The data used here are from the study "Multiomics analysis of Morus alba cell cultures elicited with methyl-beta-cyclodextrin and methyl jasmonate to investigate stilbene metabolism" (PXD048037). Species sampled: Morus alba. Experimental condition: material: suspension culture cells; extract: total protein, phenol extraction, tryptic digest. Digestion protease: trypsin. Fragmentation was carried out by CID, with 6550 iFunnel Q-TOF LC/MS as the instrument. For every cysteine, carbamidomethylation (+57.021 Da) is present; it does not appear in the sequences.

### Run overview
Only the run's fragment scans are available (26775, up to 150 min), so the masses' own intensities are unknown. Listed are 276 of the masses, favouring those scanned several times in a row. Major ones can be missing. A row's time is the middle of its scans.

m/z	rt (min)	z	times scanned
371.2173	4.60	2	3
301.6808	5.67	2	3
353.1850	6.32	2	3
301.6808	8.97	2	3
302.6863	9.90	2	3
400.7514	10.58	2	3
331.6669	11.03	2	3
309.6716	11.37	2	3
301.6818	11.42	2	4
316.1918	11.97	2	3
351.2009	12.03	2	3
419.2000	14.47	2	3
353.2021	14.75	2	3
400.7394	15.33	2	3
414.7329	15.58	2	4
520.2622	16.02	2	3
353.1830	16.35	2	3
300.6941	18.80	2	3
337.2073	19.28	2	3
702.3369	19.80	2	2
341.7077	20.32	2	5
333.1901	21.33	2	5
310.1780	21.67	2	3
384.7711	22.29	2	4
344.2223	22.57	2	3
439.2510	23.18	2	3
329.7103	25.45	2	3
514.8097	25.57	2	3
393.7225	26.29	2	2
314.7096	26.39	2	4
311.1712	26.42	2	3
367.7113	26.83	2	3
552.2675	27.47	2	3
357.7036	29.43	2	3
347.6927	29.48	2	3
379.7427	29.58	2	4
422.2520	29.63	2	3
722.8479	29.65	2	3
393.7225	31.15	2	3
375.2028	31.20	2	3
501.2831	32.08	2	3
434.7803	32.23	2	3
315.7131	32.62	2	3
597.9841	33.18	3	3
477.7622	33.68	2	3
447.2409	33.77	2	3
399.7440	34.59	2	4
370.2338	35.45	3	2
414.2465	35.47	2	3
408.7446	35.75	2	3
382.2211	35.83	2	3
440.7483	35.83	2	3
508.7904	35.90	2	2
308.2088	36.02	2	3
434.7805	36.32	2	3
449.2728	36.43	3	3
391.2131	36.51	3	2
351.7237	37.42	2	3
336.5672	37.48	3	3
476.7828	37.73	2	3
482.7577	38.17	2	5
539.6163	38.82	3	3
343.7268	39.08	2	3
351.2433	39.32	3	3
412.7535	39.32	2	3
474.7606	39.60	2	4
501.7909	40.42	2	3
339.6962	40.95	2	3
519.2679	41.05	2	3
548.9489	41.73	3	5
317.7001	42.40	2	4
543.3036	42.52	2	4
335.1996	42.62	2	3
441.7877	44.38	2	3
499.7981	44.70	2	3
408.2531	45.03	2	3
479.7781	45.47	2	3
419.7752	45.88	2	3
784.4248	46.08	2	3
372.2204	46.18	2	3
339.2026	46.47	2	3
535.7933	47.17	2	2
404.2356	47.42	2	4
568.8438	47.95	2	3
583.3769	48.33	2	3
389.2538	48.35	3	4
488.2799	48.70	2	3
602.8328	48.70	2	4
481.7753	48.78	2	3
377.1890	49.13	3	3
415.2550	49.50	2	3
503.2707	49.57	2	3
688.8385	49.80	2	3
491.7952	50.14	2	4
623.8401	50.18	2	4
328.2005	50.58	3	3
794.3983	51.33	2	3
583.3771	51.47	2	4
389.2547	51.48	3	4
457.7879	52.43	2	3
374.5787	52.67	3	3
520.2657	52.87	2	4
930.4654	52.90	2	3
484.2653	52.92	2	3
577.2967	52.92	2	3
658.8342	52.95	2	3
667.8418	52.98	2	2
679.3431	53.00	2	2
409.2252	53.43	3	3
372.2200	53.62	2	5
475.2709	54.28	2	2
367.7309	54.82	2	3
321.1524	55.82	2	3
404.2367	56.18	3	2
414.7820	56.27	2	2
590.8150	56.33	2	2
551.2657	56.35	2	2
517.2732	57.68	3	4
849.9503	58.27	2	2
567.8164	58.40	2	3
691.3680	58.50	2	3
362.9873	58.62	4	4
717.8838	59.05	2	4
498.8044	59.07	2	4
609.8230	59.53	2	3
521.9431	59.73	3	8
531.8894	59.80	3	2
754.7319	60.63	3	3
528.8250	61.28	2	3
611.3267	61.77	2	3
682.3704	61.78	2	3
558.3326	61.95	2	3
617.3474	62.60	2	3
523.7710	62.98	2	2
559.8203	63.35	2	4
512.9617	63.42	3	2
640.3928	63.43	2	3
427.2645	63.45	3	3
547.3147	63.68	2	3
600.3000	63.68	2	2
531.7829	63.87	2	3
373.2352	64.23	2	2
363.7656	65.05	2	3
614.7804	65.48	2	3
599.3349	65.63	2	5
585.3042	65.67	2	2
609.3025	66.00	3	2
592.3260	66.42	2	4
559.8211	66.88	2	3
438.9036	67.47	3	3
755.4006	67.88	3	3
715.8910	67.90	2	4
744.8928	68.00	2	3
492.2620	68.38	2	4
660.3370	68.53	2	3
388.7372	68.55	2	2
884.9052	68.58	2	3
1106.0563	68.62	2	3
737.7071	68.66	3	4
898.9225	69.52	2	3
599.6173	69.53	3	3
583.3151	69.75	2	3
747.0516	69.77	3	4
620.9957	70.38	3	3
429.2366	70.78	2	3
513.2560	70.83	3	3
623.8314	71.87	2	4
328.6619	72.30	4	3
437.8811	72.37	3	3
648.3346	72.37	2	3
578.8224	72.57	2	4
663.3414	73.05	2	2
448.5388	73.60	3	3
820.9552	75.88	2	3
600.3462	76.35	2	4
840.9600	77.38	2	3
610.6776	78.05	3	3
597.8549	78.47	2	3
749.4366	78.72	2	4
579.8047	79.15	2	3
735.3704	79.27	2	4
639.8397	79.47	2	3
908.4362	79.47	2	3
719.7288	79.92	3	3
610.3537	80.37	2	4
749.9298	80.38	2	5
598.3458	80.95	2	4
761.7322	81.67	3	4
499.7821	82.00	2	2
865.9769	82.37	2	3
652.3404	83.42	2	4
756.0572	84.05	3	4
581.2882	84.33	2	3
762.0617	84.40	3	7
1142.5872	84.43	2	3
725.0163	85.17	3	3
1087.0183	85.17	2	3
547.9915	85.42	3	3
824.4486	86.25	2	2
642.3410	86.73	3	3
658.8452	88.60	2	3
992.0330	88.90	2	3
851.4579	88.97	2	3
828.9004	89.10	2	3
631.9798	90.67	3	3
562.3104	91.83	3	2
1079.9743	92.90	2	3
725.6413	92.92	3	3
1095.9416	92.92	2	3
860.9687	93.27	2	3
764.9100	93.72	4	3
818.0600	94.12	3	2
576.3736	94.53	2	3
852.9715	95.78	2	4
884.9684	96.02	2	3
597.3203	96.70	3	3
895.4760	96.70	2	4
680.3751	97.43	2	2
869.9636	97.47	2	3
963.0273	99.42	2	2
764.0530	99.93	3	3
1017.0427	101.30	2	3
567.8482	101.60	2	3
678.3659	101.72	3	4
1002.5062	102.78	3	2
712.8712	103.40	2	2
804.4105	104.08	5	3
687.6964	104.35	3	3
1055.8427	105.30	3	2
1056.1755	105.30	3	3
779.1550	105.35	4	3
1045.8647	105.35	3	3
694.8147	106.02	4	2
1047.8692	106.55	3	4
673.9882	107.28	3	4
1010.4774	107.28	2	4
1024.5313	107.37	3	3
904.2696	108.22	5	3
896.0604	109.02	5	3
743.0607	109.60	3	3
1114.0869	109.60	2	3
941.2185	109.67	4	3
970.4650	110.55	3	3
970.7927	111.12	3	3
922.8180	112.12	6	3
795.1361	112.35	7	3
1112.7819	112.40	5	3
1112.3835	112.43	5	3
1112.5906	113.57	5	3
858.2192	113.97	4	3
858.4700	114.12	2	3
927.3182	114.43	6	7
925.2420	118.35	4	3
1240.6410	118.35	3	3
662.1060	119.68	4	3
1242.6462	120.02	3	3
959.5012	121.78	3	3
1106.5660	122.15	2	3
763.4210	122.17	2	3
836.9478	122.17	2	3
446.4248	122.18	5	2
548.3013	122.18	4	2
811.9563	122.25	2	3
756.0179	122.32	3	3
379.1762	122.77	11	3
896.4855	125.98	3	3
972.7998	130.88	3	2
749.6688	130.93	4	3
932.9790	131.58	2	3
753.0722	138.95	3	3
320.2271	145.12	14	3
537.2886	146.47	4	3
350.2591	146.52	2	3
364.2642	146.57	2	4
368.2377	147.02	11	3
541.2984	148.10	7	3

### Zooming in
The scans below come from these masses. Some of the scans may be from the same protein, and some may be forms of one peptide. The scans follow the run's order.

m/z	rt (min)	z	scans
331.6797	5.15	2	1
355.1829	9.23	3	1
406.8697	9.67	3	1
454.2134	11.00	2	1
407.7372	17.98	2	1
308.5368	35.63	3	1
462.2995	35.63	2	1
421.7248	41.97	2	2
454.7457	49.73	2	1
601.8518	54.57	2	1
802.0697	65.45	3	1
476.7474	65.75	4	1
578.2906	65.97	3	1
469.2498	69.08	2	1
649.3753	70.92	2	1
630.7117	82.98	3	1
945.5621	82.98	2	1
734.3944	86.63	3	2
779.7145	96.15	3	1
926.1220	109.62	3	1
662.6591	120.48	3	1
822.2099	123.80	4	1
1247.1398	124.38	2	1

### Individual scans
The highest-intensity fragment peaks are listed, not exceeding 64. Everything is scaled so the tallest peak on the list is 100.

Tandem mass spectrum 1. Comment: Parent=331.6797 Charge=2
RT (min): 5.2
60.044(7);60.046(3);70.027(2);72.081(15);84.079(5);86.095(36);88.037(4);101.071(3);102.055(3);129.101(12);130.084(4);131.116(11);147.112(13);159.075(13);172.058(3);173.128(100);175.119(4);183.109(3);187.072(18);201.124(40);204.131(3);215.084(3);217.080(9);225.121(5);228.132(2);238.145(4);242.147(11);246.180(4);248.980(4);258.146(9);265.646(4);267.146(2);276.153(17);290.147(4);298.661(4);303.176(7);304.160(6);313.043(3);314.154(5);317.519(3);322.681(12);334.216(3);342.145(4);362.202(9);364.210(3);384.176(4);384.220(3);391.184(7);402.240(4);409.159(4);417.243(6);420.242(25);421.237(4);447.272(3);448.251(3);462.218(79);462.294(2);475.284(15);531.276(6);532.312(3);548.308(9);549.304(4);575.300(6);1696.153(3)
Proposed sequence: GELSAGK as its M+1 isotope (uncertain)
What each peak is:
- 60.044: immonium S
- 84.079: immonium K-17
- 86.095: immonium L/I
- 102.055: immonium E
- 129.101: y1-18
- 130.084: y1-17
- 147.112: y1
- 159.075: a2
- 187.072: b2
- 204.131: y2
- 238.145: y5^2+
- 258.146: y3-17
- 362.202: y4
- 475.284: y5

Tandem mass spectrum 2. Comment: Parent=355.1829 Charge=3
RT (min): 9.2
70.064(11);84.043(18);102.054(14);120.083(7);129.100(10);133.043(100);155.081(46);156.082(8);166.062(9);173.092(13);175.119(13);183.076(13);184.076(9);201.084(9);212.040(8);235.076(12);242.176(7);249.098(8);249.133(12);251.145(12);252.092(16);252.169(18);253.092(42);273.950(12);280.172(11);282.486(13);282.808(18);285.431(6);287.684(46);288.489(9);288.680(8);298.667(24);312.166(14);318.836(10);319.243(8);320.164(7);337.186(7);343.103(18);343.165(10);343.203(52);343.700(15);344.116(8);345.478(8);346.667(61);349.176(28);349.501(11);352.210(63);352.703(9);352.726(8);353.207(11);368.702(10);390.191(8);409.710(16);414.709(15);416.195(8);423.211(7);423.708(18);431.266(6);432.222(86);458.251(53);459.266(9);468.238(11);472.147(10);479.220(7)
Proposed sequence: EACEASLKR (probable)
What each peak is:
- 84.043: immonium E-18
- 102.054: a1
- 133.043: immonium C(cam)
- 173.092: a2
- 175.119: y1
- 183.076: b2-18
- 201.084: b2
- 252.169: y4^2+
- 287.684: y5^2+
- 312.166: y8^3+
- 343.103: b3-18
- 343.203: y6-18^2+
- 343.700: y6-17^2+
- 349.176: precursor-18^3+
- 349.501: precursor-17^3+
- 352.210: y6^2+
- 423.211: y7-18^2+
- 423.708: y7-17^2+
- 432.222: y7^2+
- 472.147: b4-18

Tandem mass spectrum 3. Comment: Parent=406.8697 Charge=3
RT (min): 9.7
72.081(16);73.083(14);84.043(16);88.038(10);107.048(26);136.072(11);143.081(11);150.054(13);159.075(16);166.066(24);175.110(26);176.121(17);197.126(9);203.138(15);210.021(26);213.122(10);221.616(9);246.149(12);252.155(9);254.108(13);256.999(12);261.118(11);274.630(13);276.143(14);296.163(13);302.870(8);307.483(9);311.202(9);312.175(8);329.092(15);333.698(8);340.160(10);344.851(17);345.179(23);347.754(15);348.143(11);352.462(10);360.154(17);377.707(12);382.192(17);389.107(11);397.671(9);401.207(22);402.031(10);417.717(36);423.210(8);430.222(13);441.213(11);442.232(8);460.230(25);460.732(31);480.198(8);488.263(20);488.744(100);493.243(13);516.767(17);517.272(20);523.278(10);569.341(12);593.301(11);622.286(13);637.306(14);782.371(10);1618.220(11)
Proposed sequence: DALHQGGVEHR (secure)
What each peak is:
- 72.081: immonium V
- 84.043: immonium E-18
- 88.038: a1
- 159.075: a2
- 274.630: b5-17^2+
- 312.175: y2
- 340.160: b7^2+
- 423.210: y3-18
- 441.213: y3
- 460.230: y8^2+
- 516.767: y9^2+
- 517.272: y9^2+ 13C
- 622.286: b6
- 637.306: y6-17
- 782.371: y7

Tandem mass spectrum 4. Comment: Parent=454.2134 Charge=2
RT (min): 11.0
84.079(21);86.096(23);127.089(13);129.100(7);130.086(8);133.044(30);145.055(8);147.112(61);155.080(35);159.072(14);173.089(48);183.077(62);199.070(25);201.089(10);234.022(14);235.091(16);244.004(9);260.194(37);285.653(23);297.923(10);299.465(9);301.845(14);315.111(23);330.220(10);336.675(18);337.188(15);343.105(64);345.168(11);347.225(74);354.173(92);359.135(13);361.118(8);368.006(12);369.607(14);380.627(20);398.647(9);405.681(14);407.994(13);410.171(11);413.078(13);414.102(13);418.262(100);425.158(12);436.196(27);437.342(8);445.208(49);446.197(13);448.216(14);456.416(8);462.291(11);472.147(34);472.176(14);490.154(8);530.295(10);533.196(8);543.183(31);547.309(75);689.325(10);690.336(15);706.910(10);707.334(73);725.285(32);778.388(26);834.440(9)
Proposed sequence: EACEASLK (secure)
What each peak is:
- 86.096: immonium L/I
- 129.100: y1-18
- 130.086: y1-17
- 133.044: immonium C(cam)
- 147.112: y1
- 173.089: a2
- 183.077: b2-18
- 201.089: b2
- 260.194: y2
- 343.105: b3-18
- 345.168: y6-18^2+
- 347.225: y3
- 354.173: y6^2+
- 361.118: b3
- 418.262: y4
- 445.208: precursor-18^2+
- 472.147: b4-18
- 490.154: b4
- 543.183: b5-18
- 547.309: y5
- 689.325: y6-18
- 707.334: y6
- 778.388: y7

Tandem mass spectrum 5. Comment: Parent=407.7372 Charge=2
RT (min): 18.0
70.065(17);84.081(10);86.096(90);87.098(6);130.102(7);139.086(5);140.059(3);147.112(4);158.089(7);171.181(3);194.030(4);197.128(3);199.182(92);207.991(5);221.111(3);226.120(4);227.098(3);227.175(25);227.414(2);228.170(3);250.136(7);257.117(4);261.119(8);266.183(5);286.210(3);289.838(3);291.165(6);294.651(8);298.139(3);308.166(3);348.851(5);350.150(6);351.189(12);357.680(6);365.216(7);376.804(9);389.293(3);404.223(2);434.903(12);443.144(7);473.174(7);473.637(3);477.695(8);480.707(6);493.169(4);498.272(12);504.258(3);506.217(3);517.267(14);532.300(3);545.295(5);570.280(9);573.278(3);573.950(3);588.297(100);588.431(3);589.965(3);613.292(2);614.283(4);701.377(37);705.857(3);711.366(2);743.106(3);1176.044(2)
Proposed sequence: ILAPEGSK (probable)
What each peak is:
- 70.065: immonium P
- 84.081: immonium K-17
- 86.096: immonium L/I
- 87.098: immonium L/I 13C
- 147.112: y1
- 199.182: a2
- 227.175: b2
- 291.165: y3
- 294.651: y6^2+
- 298.139: int(APE)
- 351.189: y7^2+
- 570.280: y6-18
- 588.297: y6
- 701.377: y7

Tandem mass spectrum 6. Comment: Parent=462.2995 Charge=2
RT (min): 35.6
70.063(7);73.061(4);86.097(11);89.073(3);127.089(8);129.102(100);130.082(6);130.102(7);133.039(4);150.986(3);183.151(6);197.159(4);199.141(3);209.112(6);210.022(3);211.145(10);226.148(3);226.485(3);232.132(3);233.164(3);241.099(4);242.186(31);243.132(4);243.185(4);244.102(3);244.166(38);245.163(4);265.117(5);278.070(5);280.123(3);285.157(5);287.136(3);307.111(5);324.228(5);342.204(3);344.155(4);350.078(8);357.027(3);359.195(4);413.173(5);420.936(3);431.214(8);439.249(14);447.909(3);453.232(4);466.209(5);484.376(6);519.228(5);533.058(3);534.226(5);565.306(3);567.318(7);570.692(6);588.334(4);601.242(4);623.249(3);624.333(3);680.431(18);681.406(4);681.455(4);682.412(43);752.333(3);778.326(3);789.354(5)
Proposed sequence: IKPLIDPK (favoured)
What each peak is:
- 70.063: immonium P
- 86.097: immonium L/I
- 129.102: y1-18
- 242.186: b2
- 244.166: y2
- 324.228: int(PLI)
- 342.204: int(LID)
- 359.195: y3
- 680.431: b6
- 682.412: y6

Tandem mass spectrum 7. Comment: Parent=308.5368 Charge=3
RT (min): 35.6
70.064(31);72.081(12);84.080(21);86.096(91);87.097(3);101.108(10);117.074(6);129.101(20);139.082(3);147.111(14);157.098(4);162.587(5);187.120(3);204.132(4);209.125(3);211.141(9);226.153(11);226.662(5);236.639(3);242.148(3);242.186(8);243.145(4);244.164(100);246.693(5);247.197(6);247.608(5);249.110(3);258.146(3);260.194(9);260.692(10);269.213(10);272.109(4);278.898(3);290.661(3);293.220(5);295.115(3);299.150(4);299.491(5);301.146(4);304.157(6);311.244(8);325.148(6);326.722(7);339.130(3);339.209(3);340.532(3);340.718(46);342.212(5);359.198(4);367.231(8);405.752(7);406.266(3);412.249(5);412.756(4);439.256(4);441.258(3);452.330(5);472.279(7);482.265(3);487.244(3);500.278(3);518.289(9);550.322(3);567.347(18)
Proposed sequence: IKPLIDPK (secure)
What each peak is:
- 70.064: immonium P
- 84.080: immonium K-17
- 86.096: immonium L/I
- 101.108: immonium K
- 129.101: y1-18
- 147.111: y1
- 211.141: int(PL)
- 226.153: y2-18
- 226.662: b4^2+
- 236.639: y4^2+
- 242.186: b2
- 244.164: y2
- 311.244: a3
- 340.718: b6^2+
- 359.198: y3
- 405.752: y7^2+
- 452.330: b4
- 472.279: y4
- 567.347: y5-18

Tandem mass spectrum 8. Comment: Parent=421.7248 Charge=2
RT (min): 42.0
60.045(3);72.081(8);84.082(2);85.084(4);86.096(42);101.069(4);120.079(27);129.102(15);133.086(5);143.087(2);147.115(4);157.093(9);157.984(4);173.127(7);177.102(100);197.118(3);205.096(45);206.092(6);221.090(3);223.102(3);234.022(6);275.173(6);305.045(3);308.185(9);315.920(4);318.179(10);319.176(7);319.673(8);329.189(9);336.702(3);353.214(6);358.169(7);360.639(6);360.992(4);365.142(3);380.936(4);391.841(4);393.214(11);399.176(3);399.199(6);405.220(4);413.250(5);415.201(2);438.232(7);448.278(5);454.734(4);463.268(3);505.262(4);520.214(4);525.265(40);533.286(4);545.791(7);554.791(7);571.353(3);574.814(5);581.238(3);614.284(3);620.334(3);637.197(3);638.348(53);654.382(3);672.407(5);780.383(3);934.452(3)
Proposed sequence: GFLSYGAK (secure)
What each peak is:
- 60.045: immonium S
- 84.082: immonium K-17
- 86.096: immonium L/I
- 120.079: immonium F
- 129.102: y1-18
- 147.115: y1
- 177.102: a2
- 205.096: b2
- 221.090: int(YG)
- 275.173: y3
- 318.179: b3
- 319.673: y6^2+
- 393.214: y7^2+
- 405.220: b4
- 438.232: y4
- 525.265: y5
- 620.334: y6-18
- 638.348: y6

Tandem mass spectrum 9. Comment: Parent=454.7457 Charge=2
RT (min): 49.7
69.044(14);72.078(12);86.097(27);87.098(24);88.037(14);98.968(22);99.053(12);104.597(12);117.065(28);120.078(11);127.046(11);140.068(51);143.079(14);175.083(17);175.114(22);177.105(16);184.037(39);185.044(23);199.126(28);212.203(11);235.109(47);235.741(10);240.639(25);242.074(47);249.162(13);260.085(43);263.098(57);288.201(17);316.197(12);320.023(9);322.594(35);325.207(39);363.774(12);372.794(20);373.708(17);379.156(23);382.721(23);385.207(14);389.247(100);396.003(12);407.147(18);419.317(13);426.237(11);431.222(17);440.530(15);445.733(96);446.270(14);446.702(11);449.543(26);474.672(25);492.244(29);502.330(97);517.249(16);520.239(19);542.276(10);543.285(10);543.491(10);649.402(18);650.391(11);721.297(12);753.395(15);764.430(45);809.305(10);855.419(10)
Proposed sequence: GSDFITIR (secure)
What each peak is:
- 86.097: immonium L/I
- 117.065: a2
- 120.078: immonium F
- 242.074: b3-18
- 260.085: b3
- 288.201: y2
- 316.197: y5-18^2+
- 325.207: y5^2+
- 373.708: y6-18^2+
- 382.721: y6^2+
- 389.247: y3
- 426.237: y7^2+
- 445.733: precursor-18^2+
- 492.244: a5
- 502.330: y4
- 520.239: b5
- 649.402: y5
- 764.430: y6

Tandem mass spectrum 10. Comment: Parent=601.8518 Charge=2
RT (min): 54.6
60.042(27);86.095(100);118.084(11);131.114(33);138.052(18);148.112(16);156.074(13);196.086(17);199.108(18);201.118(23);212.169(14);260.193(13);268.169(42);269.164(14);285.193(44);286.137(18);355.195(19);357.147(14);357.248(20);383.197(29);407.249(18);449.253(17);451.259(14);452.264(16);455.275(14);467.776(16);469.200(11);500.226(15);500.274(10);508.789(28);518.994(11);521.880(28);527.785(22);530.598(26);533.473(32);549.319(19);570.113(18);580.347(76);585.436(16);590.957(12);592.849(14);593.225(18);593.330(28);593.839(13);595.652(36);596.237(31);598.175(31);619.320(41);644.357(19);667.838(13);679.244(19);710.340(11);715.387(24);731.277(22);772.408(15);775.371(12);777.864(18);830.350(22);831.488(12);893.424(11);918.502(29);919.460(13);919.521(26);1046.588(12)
Proposed sequence: unidentified

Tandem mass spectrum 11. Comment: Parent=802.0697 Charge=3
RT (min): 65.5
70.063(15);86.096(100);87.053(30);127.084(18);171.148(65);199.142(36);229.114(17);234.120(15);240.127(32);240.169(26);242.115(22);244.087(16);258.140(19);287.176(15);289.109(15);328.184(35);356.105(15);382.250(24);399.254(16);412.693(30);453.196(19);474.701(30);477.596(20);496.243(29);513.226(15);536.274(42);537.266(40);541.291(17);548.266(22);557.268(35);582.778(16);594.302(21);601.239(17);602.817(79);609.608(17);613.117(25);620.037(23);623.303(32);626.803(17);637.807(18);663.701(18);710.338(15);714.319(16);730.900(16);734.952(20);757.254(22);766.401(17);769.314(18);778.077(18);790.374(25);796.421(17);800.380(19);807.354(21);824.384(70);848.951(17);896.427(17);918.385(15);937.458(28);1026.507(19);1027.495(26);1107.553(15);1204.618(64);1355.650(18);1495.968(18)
Proposed sequence: VVEVNEELNSSPGLINSSPYEK (secure)
What each peak is:
- 70.063: immonium P
- 86.096: immonium L/I
- 171.148: a2
- 199.142: b2
- 242.115: int(SPG)
- 258.140: y2-18
- 328.184: b3
- 412.693: y7^2+
- 536.274: y4
- 541.291: b5
- 594.302: y11-17^2+
- 602.817: y11^2+
- 623.303: y5
- 637.807: y12-17^2+
- 710.338: y6
- 807.354: y7-17
- 824.384: y7
- 937.458: y8
- 1026.507: b9
- 1107.553: y10
- 1204.618: y11

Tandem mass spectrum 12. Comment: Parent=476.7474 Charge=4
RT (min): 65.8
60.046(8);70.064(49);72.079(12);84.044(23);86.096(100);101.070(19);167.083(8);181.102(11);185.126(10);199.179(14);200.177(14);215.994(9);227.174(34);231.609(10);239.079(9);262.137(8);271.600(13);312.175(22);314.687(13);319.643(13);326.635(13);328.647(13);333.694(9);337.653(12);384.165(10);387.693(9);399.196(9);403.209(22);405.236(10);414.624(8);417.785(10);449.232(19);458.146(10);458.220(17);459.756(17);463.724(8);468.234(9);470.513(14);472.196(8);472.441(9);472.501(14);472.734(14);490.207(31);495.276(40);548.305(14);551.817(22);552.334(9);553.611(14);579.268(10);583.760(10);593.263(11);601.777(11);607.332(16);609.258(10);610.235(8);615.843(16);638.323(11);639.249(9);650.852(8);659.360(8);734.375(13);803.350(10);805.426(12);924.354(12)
Proposed sequence: K(carb)GCTPSQLALAWVHHR (favoured) or (carb)-KGCTPSQLALAWVHHR (outside chance)
What each peak is (best match):
- 70.064: immonium P
- 72.079: immonium V
- 84.044: immonium Q-17
- 86.096: immonium L/I
- 101.070: immonium Q
- 185.126: int(LA)
- 312.175: y2
- 328.647: b6-18^2+
- 337.653: b6^2+
- 403.209: y6^2+
- 449.232: y3
- 458.220: b8^2+
- 459.756: y7^2+
- 472.196: b4-18
- 472.501: precursor-17^4+
- 490.207: b4
- 495.276: y8^2+
- 548.305: y4
- 551.817: y9^2+
- 607.332: y10-17^2+
- 615.843: y10^2+
- 650.852: y11-17^2+
- 659.360: y11^2+
- 734.375: y5
- 805.426: y6

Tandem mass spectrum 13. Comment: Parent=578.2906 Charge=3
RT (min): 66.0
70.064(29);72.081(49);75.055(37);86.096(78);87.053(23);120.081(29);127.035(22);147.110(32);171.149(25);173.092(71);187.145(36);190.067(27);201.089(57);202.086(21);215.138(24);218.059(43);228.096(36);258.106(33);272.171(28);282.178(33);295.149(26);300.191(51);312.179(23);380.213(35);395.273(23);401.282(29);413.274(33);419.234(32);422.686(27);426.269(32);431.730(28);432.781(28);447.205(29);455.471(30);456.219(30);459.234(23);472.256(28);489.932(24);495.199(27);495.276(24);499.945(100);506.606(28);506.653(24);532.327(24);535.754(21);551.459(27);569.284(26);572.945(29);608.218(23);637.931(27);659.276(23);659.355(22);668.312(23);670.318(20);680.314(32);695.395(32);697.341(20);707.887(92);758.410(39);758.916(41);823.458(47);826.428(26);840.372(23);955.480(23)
Proposed sequence: GCTPSQLALAWVHHR (probable)
What each peak is:
- 70.064: immonium P
- 72.081: immonium V
- 86.096: immonium L/I
- 190.067: a2
- 218.059: b2
- 295.149: y2-17
- 312.179: y2
- 426.269: int(QLAL)
- 495.276: y8^2+
- 659.355: y11^2+
- 707.887: y12^2+
- 758.410: y13^2+
- 758.916: y13^2+ 13C

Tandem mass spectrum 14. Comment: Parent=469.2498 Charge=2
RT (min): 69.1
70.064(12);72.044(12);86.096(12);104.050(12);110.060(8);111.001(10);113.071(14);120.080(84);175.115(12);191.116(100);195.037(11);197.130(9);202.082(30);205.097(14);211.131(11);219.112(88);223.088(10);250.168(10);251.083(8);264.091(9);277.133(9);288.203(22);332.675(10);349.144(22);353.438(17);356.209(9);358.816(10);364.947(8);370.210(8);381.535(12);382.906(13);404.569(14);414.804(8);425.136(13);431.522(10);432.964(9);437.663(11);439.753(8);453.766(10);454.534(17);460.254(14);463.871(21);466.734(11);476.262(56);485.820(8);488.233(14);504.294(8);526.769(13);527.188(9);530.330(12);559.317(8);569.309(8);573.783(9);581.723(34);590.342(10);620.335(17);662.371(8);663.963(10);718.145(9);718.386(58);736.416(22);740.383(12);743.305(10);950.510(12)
Proposed sequence: SNFLGMLR (probable)
What each peak is:
- 86.096: immonium L/I
- 104.050: immonium M
- 120.080: immonium F
- 202.082: b2
- 288.203: y2
- 349.144: b3
- 476.262: y4
- 736.416: y6

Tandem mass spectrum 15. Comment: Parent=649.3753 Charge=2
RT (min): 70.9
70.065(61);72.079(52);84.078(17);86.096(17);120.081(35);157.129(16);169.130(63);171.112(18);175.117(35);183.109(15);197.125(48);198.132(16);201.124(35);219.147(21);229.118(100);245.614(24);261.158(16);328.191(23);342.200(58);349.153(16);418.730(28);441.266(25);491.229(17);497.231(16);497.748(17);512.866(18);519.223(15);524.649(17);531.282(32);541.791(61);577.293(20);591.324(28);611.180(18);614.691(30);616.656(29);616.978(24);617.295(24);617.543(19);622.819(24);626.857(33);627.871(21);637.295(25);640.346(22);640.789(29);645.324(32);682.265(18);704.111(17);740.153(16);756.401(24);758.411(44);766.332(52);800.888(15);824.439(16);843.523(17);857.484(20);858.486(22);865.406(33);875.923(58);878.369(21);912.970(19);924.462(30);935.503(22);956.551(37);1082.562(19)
Proposed sequence: VEIVVLNADGIR (secure)
What each peak is:
- 72.079: immonium V
- 86.096: immonium L/I
- 175.117: y1
- 201.124: a2
- 229.118: b2
- 328.191: y3-17
- 342.200: b3
- 441.266: b4
- 531.282: y5
- 591.324: y11-17^2+
- 645.324: y6
- 758.411: y7
- 857.484: y8
- 858.486: y8 13C
- 935.503: b9-18
- 956.551: y9

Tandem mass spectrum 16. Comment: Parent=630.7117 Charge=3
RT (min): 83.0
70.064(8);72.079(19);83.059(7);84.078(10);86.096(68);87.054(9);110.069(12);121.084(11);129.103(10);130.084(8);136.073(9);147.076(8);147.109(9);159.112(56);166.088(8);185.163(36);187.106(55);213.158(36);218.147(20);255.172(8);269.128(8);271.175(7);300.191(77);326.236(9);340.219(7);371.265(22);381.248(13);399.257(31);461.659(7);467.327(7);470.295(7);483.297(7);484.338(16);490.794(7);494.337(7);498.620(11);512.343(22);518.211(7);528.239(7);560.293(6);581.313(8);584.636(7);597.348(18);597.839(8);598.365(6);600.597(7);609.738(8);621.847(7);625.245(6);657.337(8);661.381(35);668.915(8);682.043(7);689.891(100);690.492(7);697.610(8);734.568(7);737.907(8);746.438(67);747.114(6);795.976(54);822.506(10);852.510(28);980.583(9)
Proposed sequence: SVLVLGGAGGVGTHIIQLAK (probable)
What each peak is:
- 72.079: immonium V
- 86.096: immonium L/I
- 110.069: immonium H
- 129.103: y1-18
- 130.084: y1-17
- 159.112: a2
- 185.163: int(VL-28)
- 187.106: b2
- 213.158: int(VL)
- 218.147: y2
- 300.191: b3
- 371.265: a4
- 381.248: b4-18
- 399.257: b4
- 490.794: y9^2+
- 494.337: b5-18
- 512.343: b5
- 597.348: y12^2+
- 661.381: y14^2+
- 689.891: y15^2+
- 746.438: y16^2+
- 795.976: y17^2+
- 822.506: y7
- 852.510: y18^2+
- 980.583: y9

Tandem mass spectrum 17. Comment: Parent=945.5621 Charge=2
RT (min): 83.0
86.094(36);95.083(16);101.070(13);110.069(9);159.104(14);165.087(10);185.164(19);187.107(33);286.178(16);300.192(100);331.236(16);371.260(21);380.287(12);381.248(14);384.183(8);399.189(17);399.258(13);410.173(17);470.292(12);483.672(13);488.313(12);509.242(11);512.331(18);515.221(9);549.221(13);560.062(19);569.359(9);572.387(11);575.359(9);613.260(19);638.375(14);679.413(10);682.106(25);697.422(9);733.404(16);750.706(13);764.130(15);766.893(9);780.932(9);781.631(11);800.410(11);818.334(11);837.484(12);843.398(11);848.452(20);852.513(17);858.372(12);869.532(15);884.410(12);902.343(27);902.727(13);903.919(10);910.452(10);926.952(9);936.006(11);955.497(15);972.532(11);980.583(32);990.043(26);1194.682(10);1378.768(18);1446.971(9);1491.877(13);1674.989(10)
Same neutral mass as scan 16, in a different charge state and at about the same time. Recurring here: scan 16's b2, b3, b4, y9 and y18^2+.
Proposed sequence: SVLVLGGAGGVGTHIIQLAK (probable)
What each peak is:
- 86.094: immonium L/I
- 101.070: immonium Q
- 110.069: immonium H
- 187.107: b2
- 300.192: b3
- 331.236: y3
- 381.248: b4-18
- 399.258: b4
- 569.359: b6
- 572.387: y5
- 679.413: b8-18
- 697.422: b8
- 852.513: y18^2+
- 980.583: y9
- 1378.768: y15
- 1491.877: y16

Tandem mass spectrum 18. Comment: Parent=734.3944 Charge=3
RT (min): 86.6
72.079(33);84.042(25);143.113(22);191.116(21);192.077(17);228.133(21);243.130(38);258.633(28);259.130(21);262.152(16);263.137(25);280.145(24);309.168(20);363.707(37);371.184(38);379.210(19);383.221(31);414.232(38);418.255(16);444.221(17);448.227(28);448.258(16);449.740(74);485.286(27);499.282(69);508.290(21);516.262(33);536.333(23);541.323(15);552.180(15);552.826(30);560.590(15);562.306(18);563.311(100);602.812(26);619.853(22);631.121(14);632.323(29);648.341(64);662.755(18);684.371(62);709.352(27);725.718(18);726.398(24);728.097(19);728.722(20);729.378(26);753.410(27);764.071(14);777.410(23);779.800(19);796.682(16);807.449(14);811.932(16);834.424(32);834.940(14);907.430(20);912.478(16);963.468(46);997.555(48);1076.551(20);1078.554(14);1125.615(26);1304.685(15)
Proposed sequence: unidentified

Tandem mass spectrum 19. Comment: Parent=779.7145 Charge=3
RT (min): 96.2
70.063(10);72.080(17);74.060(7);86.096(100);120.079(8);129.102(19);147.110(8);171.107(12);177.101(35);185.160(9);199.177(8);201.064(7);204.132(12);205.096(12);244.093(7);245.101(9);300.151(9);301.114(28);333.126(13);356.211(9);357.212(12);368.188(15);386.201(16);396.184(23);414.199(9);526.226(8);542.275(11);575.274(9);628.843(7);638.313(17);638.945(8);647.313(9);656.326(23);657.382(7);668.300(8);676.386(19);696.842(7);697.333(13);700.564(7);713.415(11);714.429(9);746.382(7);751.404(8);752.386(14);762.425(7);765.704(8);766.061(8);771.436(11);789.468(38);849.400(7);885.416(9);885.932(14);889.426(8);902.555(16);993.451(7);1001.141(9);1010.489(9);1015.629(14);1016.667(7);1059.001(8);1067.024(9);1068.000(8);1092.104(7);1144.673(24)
Proposed sequence: not identified

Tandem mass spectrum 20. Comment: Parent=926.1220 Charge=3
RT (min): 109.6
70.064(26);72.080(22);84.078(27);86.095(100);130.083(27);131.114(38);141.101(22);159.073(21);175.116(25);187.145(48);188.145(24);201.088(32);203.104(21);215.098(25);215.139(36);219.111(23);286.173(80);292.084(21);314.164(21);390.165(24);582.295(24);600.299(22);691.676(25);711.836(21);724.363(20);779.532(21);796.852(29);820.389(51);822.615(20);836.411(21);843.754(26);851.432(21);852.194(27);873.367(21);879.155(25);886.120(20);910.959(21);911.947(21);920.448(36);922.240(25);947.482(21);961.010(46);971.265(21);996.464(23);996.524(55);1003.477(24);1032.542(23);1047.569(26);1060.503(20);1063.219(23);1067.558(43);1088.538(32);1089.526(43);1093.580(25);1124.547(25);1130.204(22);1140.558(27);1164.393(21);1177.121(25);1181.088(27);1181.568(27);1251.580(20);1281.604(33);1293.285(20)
Proposed sequence: TLAENAGLN(deam)AMEIISSLYAEHASGNAK (uncertain) or TLAEN(deam)AGLNAMEIISSLYAEHASGNAK (outside chance)
What each peak is (best match):
- 86.095: immonium L/I
- 187.145: a2
- 215.139: b2
- 286.173: b3
- 582.295: b6-18
- 600.299: b6
- 724.363: y14^2+
- 836.411: y16-18^2+
- 910.959: y17^2+
- 920.448: precursor-17^3+
- 1060.503: y20^2+
- 1124.547: y22^2+
- 1181.568: y23^2+
- 1281.604: y25^2+

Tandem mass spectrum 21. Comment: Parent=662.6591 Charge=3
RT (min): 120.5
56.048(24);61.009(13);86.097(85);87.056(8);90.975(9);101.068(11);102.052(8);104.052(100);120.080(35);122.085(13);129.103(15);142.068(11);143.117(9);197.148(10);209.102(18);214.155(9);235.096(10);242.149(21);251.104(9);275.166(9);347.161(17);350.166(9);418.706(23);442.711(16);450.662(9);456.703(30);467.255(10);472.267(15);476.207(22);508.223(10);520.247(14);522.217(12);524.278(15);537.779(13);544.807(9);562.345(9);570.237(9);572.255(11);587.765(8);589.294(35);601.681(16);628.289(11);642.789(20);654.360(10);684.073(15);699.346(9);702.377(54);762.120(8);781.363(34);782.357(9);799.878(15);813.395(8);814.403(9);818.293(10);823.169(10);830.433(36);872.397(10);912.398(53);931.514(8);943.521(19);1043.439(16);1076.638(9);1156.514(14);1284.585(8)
Proposed sequence: AHPDVFNMMLQILEDGR (secure)
What each peak is:
- 86.097: immonium L/I
- 87.056: immonium N
- 104.052: immonium M
- 120.080: immonium F
- 209.102: b2
- 214.155: int(LQ-28)
- 242.149: int(LQ)
- 347.161: y3
- 456.703: b8^2+
- 472.267: y8^2+
- 476.207: y4
- 520.247: b5
- 522.217: b9^2+
- 537.779: y9^2+
- 589.294: y5
- 642.789: b11^2+
- 699.346: b12^2+
- 702.377: y6
- 781.363: b7
- 813.395: y7-17
- 830.433: y7
- 912.398: b8
- 943.521: y8
- 1043.439: b9
- 1156.514: b10
- 1284.585: b11

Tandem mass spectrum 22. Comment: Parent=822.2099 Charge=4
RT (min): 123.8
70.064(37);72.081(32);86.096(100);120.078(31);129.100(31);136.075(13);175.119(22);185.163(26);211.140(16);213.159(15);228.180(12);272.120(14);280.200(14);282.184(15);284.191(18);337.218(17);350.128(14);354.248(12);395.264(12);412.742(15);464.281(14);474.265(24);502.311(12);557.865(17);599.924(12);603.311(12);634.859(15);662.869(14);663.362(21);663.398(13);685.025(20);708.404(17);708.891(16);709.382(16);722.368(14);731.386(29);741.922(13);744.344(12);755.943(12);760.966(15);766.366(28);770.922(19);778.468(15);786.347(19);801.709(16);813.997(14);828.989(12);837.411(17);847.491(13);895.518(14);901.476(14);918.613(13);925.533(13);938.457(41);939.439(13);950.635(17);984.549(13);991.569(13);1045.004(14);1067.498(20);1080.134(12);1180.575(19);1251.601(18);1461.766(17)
Proposed sequence: VIALKPK(carb)NLSFVEAASLPLAIETAYEGLER (outside chance) or VIALK(carb)PKNLSFVEAASLPLAIETAYEGLER (outside chance)
What each peak is (best match):
- 70.064: immonium P
- 72.081: immonium V
- 86.096: immonium L/I
- 120.078: immonium F
- 136.075: immonium Y
- 175.119: y1
- 185.163: a2
- 213.159: b2
- 395.264: int(LPLA)
- 474.265: y4
- 502.311: b9-17^2+
- 603.311: y5
- 722.368: y13-18^2+
- 731.386: y13^2+
- 766.366: y6
- 837.411: y7
- 847.491: b16-18^2+
- 938.457: y8
- 1067.498: y9
- 1180.575: y10
- 1251.601: y11
- 1461.766: y13

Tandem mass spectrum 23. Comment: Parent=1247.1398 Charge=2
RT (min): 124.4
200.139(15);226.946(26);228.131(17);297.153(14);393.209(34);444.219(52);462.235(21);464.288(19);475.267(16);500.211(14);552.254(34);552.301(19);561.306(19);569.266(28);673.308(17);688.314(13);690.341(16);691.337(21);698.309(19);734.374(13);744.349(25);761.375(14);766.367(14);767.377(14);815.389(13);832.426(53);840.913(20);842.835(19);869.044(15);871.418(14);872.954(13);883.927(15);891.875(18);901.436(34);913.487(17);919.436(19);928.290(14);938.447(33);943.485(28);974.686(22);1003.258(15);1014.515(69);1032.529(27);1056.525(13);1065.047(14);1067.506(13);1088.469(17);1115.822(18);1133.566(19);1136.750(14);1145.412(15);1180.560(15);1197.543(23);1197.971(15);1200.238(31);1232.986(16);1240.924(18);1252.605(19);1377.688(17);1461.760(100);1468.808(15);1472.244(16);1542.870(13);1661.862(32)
Proposed sequence: NLSFVEAASLPLAIETAYEGLER (probable)
What each peak is:
- 200.139: a2
- 228.131: b2
- 297.153: b3-18
- 444.219: b4-18
- 462.235: b4
- 561.306: b5
- 673.308: b6-17
- 690.341: b6
- 744.349: b7-17
- 761.375: b7
- 766.367: y6
- 815.389: b8-17
- 832.426: b8
- 901.436: b9-18
- 919.436: b9
- 938.447: y8
- 1014.515: b10-18
- 1032.529: b10
- 1067.506: y9
- 1133.566: y21^2+
- 1180.560: y10
- 1461.760: y13
- 1661.862: y15

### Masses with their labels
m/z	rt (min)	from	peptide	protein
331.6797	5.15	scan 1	GELSAGK as its M+1 isotope (uncertain)	Quinone oxidoreductase-like protein (W9S0M4), if the peptide is right
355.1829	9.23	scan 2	EACEASLKR	NADP-dependent oxidoreductase domain-containing protein (W9QJ44)
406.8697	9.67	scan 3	DALHQGGVEHR	Glucosidase II subunit alpha (W9R074)
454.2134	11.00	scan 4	EACEASLK	NADP-dependent oxidoreductase domain-containing protein (W9QJ44)
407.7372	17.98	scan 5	ILAPEGSK	Dihydrolipoamide acetyltransferase component of pyruvate dehydrogenase complex (W9SF29)
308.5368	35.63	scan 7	IKPLIDPK	Quinone oxidoreductase-like protein (W9S0M4)
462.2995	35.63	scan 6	IKPLIDPK (uncertain)	Quinone oxidoreductase-like protein (W9S0M4), if the peptide is right
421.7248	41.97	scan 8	GFLSYGAK	NADP-dependent oxidoreductase domain-containing protein (W9QJ44)
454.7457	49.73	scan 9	GSDFITIR	Glucosidase II subunit alpha (W9R074)
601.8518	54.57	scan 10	no label	-
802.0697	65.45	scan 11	VVEVNEELNSSPGLINSSPYEK	Glycine cleavage system H protein (W9RF35)
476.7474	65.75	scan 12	K(carb)GCTPSQLALAWVHHR (site uncertain)	NADP-dependent oxidoreductase domain-containing protein (W9QJ44)
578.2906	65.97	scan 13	GCTPSQLALAWVHHR	NADP-dependent oxidoreductase domain-containing protein (W9QJ44)
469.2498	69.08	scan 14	SNFLGMLR	C2 and GRAM domain-containing protein (W9QPG7)
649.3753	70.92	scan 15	VEIVVLNADGIR	Proteasome subunit beta (W9QSD8)
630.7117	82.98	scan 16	SVLVLGGAGGVGTHIIQLAK	Quinone oxidoreductase-like protein (W9S0M4)
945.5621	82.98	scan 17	SVLVLGGAGGVGTHIIQLAK	Quinone oxidoreductase-like protein (W9S0M4)
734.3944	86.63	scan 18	no label	-
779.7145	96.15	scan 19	no label	-
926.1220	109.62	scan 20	TLAENAGLN(deam)AMEIISSLYAEHASGNAK (only a guess)	CCT-theta (W9RAQ1), if the peptide is right
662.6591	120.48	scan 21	AHPDVFNMMLQILEDGR	Chaperone protein ClpC (W9RJJ7)
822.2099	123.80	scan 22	VIALKPK(carb)NLSFVEAASLPLAIETAYEGLER (only a guess)	Quinone oxidoreductase-like protein (W9S0M4), if the peptide is right
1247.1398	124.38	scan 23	NLSFVEAASLPLAIETAYEGLER	Quinone oxidoreductase-like protein (W9S0M4)

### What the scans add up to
- Scans 2, 4, 8, 12 and 13: 5 peptides of NADP-dependent oxidoreductase domain-containing protein (L484_022319, W9QJ44, Morus notabilis). These scans cover residues 111-119, 215-222 and 261-276 of its 344 residues.
- Scans 3 and 9: 2 peptides of Glucosidase II subunit alpha (L484_014726, W9R074, Morus notabilis). These scans cover residues 534-544 and 848-855 of its 870 residues.
- Scans 7, 16, 17 and 23: 3 peptides of Quinone oxidoreductase-like protein (L484_020497, W9S0M4, Morus notabilis). These scans cover residues 137-159, 167-186 and 286-293 of its 323 residues. Scans 1, 6 and 22 may belong here too.